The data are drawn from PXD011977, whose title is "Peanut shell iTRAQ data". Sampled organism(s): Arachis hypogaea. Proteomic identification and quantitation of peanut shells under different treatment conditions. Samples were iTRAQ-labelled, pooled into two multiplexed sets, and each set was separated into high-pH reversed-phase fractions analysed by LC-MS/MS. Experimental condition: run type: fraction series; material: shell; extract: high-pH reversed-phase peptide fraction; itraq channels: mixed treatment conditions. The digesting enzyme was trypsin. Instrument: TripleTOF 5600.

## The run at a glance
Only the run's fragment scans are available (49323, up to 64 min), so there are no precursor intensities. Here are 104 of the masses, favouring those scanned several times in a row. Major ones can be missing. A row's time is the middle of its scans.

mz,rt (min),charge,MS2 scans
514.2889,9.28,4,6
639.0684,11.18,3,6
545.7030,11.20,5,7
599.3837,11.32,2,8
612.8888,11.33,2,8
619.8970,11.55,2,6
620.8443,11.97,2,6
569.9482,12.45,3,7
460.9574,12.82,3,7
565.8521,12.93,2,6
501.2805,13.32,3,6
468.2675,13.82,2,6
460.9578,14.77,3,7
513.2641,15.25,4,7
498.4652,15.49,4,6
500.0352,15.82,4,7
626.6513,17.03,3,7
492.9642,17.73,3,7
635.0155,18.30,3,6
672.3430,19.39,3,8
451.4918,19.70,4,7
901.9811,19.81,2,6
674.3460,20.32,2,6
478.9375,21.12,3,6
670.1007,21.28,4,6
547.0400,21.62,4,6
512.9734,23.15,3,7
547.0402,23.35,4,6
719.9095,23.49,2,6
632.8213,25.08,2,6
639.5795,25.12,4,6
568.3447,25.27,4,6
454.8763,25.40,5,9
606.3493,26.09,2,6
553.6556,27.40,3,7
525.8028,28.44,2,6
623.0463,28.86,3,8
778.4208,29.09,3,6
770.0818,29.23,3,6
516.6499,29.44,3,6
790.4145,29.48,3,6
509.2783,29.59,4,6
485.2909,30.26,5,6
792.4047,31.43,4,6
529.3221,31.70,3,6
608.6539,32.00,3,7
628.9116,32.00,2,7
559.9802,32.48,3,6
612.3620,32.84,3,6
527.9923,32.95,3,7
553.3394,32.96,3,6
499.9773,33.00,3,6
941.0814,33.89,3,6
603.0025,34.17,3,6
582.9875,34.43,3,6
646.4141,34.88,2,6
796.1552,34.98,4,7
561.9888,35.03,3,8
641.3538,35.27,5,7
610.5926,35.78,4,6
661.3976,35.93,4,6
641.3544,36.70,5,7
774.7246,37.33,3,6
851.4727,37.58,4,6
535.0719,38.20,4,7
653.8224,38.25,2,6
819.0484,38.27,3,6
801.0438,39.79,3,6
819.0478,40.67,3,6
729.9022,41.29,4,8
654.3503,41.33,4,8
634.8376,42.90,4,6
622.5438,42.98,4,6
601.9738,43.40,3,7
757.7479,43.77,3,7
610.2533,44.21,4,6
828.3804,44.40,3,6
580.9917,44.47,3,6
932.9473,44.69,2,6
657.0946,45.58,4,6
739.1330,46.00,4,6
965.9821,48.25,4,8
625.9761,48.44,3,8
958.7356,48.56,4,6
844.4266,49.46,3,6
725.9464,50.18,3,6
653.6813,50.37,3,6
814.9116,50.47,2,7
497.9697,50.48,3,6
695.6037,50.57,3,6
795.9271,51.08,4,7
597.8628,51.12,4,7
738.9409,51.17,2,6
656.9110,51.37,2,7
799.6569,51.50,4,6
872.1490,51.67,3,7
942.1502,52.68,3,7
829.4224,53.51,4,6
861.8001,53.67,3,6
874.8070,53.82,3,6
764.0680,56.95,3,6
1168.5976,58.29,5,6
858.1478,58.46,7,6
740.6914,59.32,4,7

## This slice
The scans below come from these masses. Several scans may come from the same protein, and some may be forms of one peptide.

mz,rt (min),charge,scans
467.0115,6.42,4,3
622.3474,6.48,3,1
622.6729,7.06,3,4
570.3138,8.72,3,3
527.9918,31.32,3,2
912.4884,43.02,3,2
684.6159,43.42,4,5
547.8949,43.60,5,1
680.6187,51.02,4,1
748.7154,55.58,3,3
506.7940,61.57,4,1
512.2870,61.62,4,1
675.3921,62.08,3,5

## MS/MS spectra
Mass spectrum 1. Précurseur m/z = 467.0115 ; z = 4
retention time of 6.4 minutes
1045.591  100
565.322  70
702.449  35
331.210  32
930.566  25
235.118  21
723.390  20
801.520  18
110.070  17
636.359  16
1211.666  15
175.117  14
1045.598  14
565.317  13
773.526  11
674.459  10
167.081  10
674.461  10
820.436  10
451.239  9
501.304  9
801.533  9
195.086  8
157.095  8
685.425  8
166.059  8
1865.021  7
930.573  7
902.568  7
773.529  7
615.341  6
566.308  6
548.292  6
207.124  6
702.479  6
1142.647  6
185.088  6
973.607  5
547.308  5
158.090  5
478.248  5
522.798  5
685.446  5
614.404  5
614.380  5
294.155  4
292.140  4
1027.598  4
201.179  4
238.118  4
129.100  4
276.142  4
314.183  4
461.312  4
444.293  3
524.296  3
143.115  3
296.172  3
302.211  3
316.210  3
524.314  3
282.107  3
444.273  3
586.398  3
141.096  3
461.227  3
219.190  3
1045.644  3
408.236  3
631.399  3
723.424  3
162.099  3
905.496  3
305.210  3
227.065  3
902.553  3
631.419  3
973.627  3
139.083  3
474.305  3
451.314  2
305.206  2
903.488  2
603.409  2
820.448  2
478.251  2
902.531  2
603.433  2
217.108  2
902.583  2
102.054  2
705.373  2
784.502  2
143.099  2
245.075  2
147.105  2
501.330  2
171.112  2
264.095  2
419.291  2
Matched peaks:
1045.591  b7
565.322  y5
702.449  b4
331.210  y3
930.566  b6
235.118  internal-PH
723.390  y7
801.520  b5
110.070  imm H
636.359  y6
1211.666  b9-18
175.117  y1
674.461  a4
451.239  y4-17
501.304  b2-17
195.086  internal-HG
157.095  internal-GV
685.425  b4-17
1865.021  precursor
902.568  a6
773.529  a5
615.341  b9(2+)
548.292  y5-17
207.124  internal-PH-28
1142.647  b8
158.090  y1-17
614.404  b3-17
294.155  internal-HGV
292.140  internal-PHG
1027.598  b7-18
129.100  internal-GV-28
314.183  y3-17
461.312  b1
316.210  b3(2+)
305.210  tag ion
227.065  internal-ED-18
631.419  b3
820.448  y8
603.433  a3
102.054  imm E
705.373  y7-18
784.502  b5-17
245.075  internal-ED
171.112  internal-GL
Best candidate: [+304.2054]-RGLAVEDPSAPHGVR (prob. 99%)
Protein: Lipoxygenase (Ahy_A09g045487, A0A445BMH5)

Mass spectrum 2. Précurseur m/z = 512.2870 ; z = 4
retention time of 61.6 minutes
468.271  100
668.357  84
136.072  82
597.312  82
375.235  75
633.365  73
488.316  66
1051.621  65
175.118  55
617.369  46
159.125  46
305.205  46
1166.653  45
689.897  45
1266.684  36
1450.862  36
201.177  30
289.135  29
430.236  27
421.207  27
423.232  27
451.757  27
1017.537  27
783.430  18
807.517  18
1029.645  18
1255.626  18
Matched peaks:
468.271  b1
668.357  b3
597.312  b2
375.235  y3
633.365  y11(2+)
488.316  y4
175.118  y1
617.369  y5
1166.653  y10
689.897  y12(2+)
421.207  internal-ALVD[+21.9819]
1029.645  y9
Best candidate: [+304.2054]-YEALVDISVIEILSR + a sodium ion in place of a proton (+21.982 Da) (site open) (prob. 90%)
Protein: Lipoxygenase (Ahy_A09g045487, A0A445BMH5)

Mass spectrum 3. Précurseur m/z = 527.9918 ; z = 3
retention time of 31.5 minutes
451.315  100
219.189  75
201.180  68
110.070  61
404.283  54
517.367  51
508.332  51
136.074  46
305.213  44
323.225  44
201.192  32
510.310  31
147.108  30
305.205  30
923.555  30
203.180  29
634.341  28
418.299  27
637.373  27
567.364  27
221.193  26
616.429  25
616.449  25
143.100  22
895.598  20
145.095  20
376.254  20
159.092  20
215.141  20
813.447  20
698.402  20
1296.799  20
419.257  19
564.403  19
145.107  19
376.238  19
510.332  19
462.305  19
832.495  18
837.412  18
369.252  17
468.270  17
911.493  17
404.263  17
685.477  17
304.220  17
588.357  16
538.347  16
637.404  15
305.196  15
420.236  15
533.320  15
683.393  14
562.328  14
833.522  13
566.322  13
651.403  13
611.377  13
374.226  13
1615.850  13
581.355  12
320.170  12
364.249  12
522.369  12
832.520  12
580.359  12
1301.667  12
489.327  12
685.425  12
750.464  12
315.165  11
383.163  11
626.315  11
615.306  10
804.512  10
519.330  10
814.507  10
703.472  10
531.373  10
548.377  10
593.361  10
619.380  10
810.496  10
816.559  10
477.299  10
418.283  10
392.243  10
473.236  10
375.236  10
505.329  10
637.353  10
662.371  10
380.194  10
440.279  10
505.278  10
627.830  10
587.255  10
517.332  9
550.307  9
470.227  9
Matched peaks:
451.315  y1
404.283  b1
517.367  b2
508.332  y2
305.213  tag ion
637.373  y3
616.429  b3
832.520  b5
750.464  y4
804.512  a5
814.507  b5-18
703.472  b4
619.380  y3-18
Best candidate: [+304.2054]-VLVSELEGK[+304.2054] (prob. 99%)
Protein: protein-disulfide reductase (Ahy_B03g062769, A0A444ZVS4)

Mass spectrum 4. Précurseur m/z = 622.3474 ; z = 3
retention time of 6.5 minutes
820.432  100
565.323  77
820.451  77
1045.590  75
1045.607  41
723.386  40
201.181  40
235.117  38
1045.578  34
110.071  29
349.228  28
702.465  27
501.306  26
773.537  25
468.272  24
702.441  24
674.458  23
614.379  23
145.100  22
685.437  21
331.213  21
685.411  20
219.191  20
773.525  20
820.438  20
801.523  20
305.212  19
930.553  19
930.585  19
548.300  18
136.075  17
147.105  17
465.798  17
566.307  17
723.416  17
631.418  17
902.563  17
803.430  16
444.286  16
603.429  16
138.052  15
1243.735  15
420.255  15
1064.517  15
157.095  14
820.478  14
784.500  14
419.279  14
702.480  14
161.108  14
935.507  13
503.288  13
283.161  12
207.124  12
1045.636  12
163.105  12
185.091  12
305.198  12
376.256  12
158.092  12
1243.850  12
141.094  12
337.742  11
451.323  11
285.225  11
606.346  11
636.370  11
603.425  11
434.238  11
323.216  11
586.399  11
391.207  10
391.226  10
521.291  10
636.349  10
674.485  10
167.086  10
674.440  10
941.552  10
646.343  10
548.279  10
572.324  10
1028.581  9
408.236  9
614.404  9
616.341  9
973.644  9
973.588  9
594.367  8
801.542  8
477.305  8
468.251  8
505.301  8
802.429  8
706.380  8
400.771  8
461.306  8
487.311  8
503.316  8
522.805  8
The same neutral mass as scan 1, at another charge and at about the same time. The peaks in common include that scan's b5, b6, b7, y3, y5, y6, y7 and y8.
Matched peaks:
565.323  y5
1045.590  b7
723.386  y7
110.071  imm H
702.465  b4
501.306  b2-17
468.272  y4
674.458  a4
685.437  b4-17
331.213  y3
773.525  a5
820.438  y8
801.523  b5
305.212  tag ion
930.553  b6
548.300  y5-17
631.418  b3
803.430  y8-17
1064.517  y10
784.500  b5-17
283.161  y5(2+)
158.092  y1-17
606.346  b9-18(2+)
603.425  a3
391.207  internal-PHGV
636.349  y6
1028.581  b7-17
614.404  b3-17
616.341  precursor-18(3+)
802.429  y8-18
461.306  b1
Best candidate: [+304.2054]-RGLAVEDPSAPHGVR (prob. 99%)
Protein: Lipoxygenase (Ahy_A09g045487, A0A445BMH5)

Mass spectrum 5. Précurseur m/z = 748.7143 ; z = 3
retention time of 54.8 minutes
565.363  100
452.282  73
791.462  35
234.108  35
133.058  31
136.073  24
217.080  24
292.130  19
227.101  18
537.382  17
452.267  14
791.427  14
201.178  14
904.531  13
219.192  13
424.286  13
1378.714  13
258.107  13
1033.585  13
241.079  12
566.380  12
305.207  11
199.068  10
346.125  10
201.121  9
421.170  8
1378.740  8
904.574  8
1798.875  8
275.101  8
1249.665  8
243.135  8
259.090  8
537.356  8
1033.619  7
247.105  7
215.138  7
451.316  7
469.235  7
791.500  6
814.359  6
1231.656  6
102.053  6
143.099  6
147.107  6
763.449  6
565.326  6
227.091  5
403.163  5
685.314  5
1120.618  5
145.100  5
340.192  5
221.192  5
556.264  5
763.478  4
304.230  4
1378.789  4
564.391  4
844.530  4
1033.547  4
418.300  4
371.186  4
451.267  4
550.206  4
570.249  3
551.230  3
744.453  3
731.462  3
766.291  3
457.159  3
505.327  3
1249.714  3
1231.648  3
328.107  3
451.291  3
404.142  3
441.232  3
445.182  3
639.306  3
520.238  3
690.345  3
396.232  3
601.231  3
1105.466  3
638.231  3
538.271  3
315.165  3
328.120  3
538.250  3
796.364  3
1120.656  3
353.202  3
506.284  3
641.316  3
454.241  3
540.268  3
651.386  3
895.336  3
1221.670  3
Matched peaks:
565.363  b2
452.282  b1
791.462  b4
234.108  y2
133.058  y1
136.073  imm Y
217.080  y2-17
292.130  internal-YQ
227.101  internal-PE
904.531  b5
424.286  a1
1378.714  b9
258.107  internal-QE
1033.585  b6
346.125  internal-ESE
421.170  internal-EYQ
1798.875  b12
1249.665  b8
243.135  internal-EL
259.090  internal-EE
215.138  internal-EL-28
403.163  internal-EYQ-18
1120.618  b7
556.264  internal-PELES
1231.648  b8-18
315.165  y3-18
1221.670  a8
Best candidate: [+304.2054]-FLPELESEEYQELVTN (prob. 99%)
Protein: Lipoxygenase (Ahy_A09g045487, A0A445BMH5)

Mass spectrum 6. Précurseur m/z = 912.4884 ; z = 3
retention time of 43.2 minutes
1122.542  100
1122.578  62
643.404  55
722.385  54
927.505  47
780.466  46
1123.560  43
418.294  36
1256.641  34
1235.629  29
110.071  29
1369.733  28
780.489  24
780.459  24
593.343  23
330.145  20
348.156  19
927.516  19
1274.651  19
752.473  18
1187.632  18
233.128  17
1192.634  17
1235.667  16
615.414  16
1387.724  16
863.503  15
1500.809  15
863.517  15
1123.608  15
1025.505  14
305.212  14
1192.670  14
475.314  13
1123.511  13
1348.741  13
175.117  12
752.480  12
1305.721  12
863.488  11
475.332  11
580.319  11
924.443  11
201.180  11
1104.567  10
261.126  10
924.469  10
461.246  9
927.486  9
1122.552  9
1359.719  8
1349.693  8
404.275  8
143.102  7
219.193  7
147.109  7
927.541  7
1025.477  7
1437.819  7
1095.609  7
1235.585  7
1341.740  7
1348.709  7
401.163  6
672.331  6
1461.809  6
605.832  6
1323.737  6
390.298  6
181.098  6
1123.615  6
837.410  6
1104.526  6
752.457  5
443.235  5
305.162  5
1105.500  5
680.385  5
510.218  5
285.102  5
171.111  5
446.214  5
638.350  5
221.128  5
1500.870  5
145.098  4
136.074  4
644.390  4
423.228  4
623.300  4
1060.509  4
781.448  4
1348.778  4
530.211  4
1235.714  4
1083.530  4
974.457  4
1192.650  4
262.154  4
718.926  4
Matched peaks:
1122.542  y10
643.404  b4
722.385  y6
927.505  b6
780.466  b5
418.294  b1
1256.641  b9-18
1235.629  y11
110.071  imm H
1369.733  b10-18
593.343  y5
330.145  internal-PYS-18
348.156  internal-PYS
1274.651  b9
752.473  a5
1187.632  b8
615.414  a4
1387.724  b10
863.503  b6-64
1500.809  b11
305.212  tag ion
475.314  b2
175.117  y1
924.443  y8
1122.552  y20-17(2+)
1025.477  y9
1348.709  y12
1461.809  y13
1323.737  b10-64
390.298  a1
1123.615  b8-64
837.410  y7
1104.526  y10-18
305.162  y2-17
1105.500  y10-17
285.102  internal-HM[+15.9949]
171.111  internal-GL
136.074  imm Y
423.228  y3
530.211  internal-PTSDE
Best candidate: [+304.2054]-IGPAHM[+15.9949]PYSLLLPTSDEGLTFR (prob. 99%)
Protein: Lipoxygenase (Ahy_A09g045487, A0A445BMH5)

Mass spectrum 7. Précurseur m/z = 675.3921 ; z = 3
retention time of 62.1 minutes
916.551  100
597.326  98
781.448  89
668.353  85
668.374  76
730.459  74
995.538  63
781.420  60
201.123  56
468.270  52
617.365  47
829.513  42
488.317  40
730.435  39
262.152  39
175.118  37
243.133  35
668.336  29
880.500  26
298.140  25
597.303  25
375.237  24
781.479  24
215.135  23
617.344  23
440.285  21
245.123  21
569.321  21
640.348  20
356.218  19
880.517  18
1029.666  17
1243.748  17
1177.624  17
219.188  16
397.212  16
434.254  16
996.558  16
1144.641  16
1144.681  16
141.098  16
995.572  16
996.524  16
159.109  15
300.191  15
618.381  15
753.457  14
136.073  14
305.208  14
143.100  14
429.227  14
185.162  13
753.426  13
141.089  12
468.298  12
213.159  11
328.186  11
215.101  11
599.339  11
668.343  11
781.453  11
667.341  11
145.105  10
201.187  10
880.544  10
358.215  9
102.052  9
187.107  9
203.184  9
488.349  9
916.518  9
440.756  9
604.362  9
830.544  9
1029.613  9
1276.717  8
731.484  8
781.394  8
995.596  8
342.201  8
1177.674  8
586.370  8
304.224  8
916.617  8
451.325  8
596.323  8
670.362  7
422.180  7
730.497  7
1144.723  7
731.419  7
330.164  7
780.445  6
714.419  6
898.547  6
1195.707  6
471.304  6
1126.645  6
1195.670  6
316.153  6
Compared with scan 2, the neutral mass is about 21.96 Da lighter. Recurring here: that scan's b1, b2, b3, y1, y3, y4 and y5.
Matched peaks:
916.551  y8
597.326  b2
781.448  b4
668.353  b3
995.538  b6
201.123  internal-IS
468.270  b1
617.365  y5
829.513  y7
488.317  y4
730.435  y6
262.152  y2
175.118  y1
243.133  internal-IE
880.500  b5
375.237  y3
440.285  a1
245.123  y2-17
569.321  a2
356.218  internal-IEI
1243.748  y11
1177.624  b8-18
1144.641  y10
300.191  internal-ISV
213.159  internal-LV
328.186  internal-LVD
215.101  internal-VD
599.339  y5-18
358.215  y3-17
187.107  internal-SV
1029.613  y9
1276.717  b9-18
342.201  internal-VIE
714.419  y13(2+)
898.547  y8-18
1126.645  y10-18
1195.670  b8
Best candidate: [+304.2054]-YEALVDISVIEILSR (prob. 99%)
Protein: Lipoxygenase (Ahy_A09g045487, A0A445BMH5)

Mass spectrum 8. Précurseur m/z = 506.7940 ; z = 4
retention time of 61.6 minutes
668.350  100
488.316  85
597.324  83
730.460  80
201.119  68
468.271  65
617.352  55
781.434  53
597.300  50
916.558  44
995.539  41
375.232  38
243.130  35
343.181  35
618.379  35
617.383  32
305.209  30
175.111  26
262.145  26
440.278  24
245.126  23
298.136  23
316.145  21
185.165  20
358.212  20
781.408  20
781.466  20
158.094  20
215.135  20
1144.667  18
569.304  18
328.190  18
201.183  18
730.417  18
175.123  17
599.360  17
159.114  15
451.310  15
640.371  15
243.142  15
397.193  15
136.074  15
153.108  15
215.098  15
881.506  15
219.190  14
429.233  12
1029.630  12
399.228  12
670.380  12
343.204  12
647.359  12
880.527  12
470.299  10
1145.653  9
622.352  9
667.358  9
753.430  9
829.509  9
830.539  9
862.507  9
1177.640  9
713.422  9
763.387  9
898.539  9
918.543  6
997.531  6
The same neutral mass as scan 7, in a different charge state. Shared peaks include scan 7's y2, y3, y4, y5, y7, y8, y9 and y10.
Matched peaks:
668.350  b3
488.316  y4
597.324  b2
730.460  y6
468.271  b1
617.352  y5
781.434  b4
916.558  y8
995.539  b6
375.232  y3
305.209  tag ion
262.145  y2
440.278  a1
245.126  y2-17
358.212  y3-17
158.094  y1-17
1144.667  y10
599.360  y5-18
640.371  a3
136.074  imm Y
429.233  internal-SVIE
1029.630  y9
670.380  y12-17(2+)
470.299  y4-18
622.352  y11(2+)
829.509  y7
862.507  b5-18
1177.640  b8-18
713.422  y6-17
898.539  y8-18
Best candidate: [+304.2054]-YEALVDISVIEILSR (prob. 99%)
Protein: Lipoxygenase (Ahy_A09g045487, A0A445BMH5)

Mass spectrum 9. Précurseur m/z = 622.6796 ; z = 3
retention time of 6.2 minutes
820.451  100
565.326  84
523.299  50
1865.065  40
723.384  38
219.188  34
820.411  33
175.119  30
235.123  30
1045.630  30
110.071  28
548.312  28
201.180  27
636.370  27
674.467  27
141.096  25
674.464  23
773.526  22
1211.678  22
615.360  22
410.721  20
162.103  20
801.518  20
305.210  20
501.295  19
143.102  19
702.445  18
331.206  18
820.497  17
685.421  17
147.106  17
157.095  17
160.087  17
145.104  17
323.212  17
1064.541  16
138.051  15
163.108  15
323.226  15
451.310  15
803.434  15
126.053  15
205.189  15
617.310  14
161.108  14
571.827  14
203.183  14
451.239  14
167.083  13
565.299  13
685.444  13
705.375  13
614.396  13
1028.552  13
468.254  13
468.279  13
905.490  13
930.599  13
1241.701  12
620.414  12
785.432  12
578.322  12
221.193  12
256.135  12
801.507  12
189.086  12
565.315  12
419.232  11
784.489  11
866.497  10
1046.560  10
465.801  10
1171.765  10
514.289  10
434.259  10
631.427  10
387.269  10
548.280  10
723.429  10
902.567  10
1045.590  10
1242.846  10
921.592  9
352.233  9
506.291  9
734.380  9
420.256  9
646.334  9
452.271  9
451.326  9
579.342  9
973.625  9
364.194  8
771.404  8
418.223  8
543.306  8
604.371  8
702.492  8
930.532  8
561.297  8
Matched peaks:
820.451  y8
565.326  y5
523.299  b7(2+)
723.384  y7
175.119  y1
110.071  imm H
636.370  y6
674.464  a4
773.526  a5
1211.678  b9-18
410.721  y8(2+)
801.518  b5
305.210  tag ion
702.445  b4
331.206  y3
685.421  b4-17
571.827  b8(2+)
451.239  y4-17
705.375  y7-18
614.396  b3-17
1028.552  b7-17
784.489  b5-17
514.289  b7-18(2+)
631.427  b3
1045.590  b7
Best candidate: [+304.2054]-RGLAVEDPSAPHGVR picked at isotope +1 (prob. 99%)
Protein: Lipoxygenase (Ahy_A09g045487, A0A445BMH5)

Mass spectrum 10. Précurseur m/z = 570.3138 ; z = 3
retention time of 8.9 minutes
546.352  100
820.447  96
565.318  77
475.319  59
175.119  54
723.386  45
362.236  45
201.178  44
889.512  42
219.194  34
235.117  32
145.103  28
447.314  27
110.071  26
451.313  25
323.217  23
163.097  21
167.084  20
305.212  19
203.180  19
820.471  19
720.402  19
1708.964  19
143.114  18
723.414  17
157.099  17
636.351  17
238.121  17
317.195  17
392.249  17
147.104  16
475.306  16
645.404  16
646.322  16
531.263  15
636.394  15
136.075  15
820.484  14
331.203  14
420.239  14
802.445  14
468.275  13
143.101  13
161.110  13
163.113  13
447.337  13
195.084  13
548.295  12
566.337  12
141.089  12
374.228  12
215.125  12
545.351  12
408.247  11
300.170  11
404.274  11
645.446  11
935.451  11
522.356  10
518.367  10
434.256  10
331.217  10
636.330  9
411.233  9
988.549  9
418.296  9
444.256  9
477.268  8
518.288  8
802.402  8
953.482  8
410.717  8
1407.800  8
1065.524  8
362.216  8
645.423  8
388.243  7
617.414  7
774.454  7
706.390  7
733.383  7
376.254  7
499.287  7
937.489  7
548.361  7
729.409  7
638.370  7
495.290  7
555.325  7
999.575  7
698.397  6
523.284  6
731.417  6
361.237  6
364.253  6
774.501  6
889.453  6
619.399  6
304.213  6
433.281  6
Relative to scan 1, this peptide measures about 156.10 Da lighter. Shared peaks include scan 1's y1, y3, y5, y6, y7 and y8. Moved by the same mass: that scan's b3 to 475.319 (b2 here), b4 to 546.352 (b3 here), b5 to 645.423 (b4 here), b6 to 774.454 (b5 here).
Matched peaks:
546.352  b3
820.447  y8
565.318  y5
475.319  b2
175.119  y1
723.386  y7
362.236  b1
110.071  imm H
305.212  tag ion
636.351  y6
331.203  y3
802.445  y8-18
468.275  y4
548.295  y5-17
935.451  y9
518.367  a3
410.717  y8(2+)
645.423  b4
774.454  b5
Best candidate: [+304.2054]-GLAVEDPSAPHGVR (prob. 99%)
Protein: Lipoxygenase (Ahy_A09g045487, A0A445BMH5)

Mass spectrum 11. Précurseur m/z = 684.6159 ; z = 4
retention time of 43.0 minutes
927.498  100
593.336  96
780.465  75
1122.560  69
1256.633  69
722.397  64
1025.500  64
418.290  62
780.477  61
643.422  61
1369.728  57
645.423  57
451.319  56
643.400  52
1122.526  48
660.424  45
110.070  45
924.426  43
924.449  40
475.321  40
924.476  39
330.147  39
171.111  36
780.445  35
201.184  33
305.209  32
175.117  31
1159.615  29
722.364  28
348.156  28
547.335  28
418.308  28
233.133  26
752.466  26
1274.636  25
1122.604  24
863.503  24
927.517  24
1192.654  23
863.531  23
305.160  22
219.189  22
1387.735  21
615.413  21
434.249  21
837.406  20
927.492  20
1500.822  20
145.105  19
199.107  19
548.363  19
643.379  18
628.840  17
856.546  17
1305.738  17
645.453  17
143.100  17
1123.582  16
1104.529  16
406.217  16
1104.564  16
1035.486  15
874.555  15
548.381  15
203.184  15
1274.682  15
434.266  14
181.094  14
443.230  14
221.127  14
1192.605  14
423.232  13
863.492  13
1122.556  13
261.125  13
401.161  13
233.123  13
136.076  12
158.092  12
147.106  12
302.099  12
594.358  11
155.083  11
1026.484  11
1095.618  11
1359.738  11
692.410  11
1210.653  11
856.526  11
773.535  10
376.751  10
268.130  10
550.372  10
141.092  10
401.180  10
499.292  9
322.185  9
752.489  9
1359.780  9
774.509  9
The same neutral mass as scan 6, at another charge and at about the same time. Shared peaks include scan 6's y1, y3, y5, y6, y7, y8, y9 and y10.
Matched peaks:
927.498  b6
593.336  y5
780.465  b5
1256.633  b9-18
722.397  y6
1025.500  y9
418.290  b1
1369.728  b10-18
643.400  b4
110.070  imm H
924.449  y8
475.321  b2
305.209  tag ion
175.117  y1
348.156  internal-PYS
752.466  a5
1274.636  b9
863.503  b6-64
305.160  y2-17
1387.735  b10
615.413  a4
837.406  y7
1500.822  b11
1104.529  y10-18
406.217  y3-17
423.232  y3
1122.556  y10
136.076  imm Y
158.092  y1-17
302.099  internal-DEG
1359.738  a10
1210.653  b9-64
322.185  y2
Best candidate: [+304.2054]-IGPAHM[+15.9949]PYSLLLPTSDEGLTFR (prob. 99%)
Protein: Lipoxygenase (Ahy_A09g045487, A0A445BMH5)

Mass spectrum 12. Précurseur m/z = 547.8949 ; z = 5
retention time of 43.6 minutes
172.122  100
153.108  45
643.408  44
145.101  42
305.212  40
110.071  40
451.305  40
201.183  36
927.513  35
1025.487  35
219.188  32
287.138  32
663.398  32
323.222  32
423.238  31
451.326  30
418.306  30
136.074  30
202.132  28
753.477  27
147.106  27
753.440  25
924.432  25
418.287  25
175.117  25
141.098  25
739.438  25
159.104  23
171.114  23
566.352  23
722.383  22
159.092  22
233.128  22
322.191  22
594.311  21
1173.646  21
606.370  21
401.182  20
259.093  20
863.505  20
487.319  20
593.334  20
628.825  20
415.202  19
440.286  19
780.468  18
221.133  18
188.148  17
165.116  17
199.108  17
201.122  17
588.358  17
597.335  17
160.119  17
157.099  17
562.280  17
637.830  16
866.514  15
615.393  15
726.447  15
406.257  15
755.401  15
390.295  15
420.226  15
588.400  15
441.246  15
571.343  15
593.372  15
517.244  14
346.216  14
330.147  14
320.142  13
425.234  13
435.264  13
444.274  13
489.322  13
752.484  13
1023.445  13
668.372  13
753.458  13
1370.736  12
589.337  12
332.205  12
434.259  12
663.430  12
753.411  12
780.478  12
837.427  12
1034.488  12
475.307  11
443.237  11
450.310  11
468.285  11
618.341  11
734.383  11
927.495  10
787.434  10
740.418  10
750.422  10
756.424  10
Same neutral mass as scan 11, in a different charge state. Recurring here: that scan's b6, y1, y2, y3, y5, y6, y8 and y9.
Matched peaks:
643.408  b4
305.212  tag ion
110.071  imm H
1025.487  y9
423.238  y3
136.074  imm Y
924.432  y8
175.117  y1
722.383  y6
322.191  y2
594.311  b8(2+)
863.505  b6-64
593.334  y5
628.825  b9-18(2+)
780.468  b5
637.830  b9(2+)
390.295  a1
837.427  y7
927.495  b6
Best candidate: [+304.2054]-IGPAHM[+15.9949]PYSLLLPTSDEGLTFR (prob. 99%)
Protein: Lipoxygenase (Ahy_A09g045487, A0A445BMH5)

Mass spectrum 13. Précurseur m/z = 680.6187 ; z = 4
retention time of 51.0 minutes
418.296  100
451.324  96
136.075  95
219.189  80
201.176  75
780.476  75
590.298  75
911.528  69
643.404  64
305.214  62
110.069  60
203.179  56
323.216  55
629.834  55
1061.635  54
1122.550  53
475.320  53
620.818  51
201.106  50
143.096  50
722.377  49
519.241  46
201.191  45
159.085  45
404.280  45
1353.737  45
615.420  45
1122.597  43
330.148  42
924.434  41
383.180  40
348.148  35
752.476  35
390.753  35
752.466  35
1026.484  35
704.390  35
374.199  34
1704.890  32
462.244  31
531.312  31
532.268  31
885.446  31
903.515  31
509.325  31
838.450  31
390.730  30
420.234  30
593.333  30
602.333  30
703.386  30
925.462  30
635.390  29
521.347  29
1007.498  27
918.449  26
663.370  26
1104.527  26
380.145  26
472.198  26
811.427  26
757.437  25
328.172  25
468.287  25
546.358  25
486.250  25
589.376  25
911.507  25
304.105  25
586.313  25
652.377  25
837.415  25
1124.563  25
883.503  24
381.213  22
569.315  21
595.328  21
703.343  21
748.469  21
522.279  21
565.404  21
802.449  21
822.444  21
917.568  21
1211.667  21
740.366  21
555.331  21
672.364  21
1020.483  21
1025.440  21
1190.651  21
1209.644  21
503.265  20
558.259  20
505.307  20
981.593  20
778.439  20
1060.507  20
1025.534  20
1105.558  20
Against scan 11, the neutral mass is about 15.99 Da lighter. Shared peaks include that scan's b1, b2, b4, b5, y5, y7, y8 and y10. Shifted by that mass: that scan's b6 to 911.507.
Matched peaks:
418.296  b1
136.075  imm Y
780.476  b5
643.404  b4
305.214  tag ion
110.069  imm H
629.834  b9(2+)
1122.550  y10
475.320  b2
620.818  b9-18(2+)
722.377  y6
1353.737  b10-18
924.434  y8
752.466  a5
390.730  b5(2+)
593.333  y5
1007.498  y9-18
1104.527  y10-18
911.507  b6
586.313  b8(2+)
837.415  y7
1190.651  b20-18(2+)
Best candidate: [+304.2054]-IGPAHMPYSLLLPTSDEGLTFR (prob. 99%)
Protein: Lipoxygenase (Ahy_A09g045487, A0A445BMH5)

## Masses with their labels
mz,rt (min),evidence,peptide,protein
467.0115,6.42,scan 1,[+304.2054]-RGLAVEDPSAPHGVR,Lipoxygenase (A0A445BMH5)
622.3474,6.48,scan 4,[+304.2054]-RGLAVEDPSAPHGVR,Lipoxygenase (A0A445BMH5)
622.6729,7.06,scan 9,[+304.2054]-RGLAVEDPSAPHGVR picked at isotope +1,Lipoxygenase (A0A445BMH5)
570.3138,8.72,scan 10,[+304.2054]-GLAVEDPSAPHGVR,Lipoxygenase (A0A445BMH5)
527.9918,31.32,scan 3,[+304.2054]-VLVSELEGK[+304.2054],protein-disulfide reductase (A0A444ZVS4)
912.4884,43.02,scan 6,[+304.2054]-IGPAHM[+15.9949]PYSLLLPTSDEGLTFR,Lipoxygenase (A0A445BMH5)
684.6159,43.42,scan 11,[+304.2054]-IGPAHM[+15.9949]PYSLLLPTSDEGLTFR,Lipoxygenase (A0A445BMH5)
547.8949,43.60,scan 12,[+304.2054]-IGPAHM[+15.9949]PYSLLLPTSDEGLTFR,Lipoxygenase (A0A445BMH5)
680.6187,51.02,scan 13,[+304.2054]-IGPAHMPYSLLLPTSDEGLTFR,Lipoxygenase (A0A445BMH5)
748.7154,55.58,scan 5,[+304.2054]-FLPELESEEYQELVTN,Lipoxygenase (A0A445BMH5)
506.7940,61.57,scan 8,[+304.2054]-YEALVDISVIEILSR,Lipoxygenase (A0A445BMH5)
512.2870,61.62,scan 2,[+304.2054]-YEALVDISVIEILSR with a sodium ion in place of a proton (+21.982 Da) (unlocalised),Lipoxygenase (A0A445BMH5)
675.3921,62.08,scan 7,[+304.2054]-YEALVDISVIEILSR,Lipoxygenase (A0A445BMH5)

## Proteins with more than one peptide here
- Scans 1, 2, 4, 5, 6, 7, 8, 9, 10, 11, 12 and 13: 5 peptides of Lipoxygenase (Ahy_A09g045487, A0A445BMH5). These scans cover residues 617-631, 743-758, 771-785 and 838-859 of its 867 residues.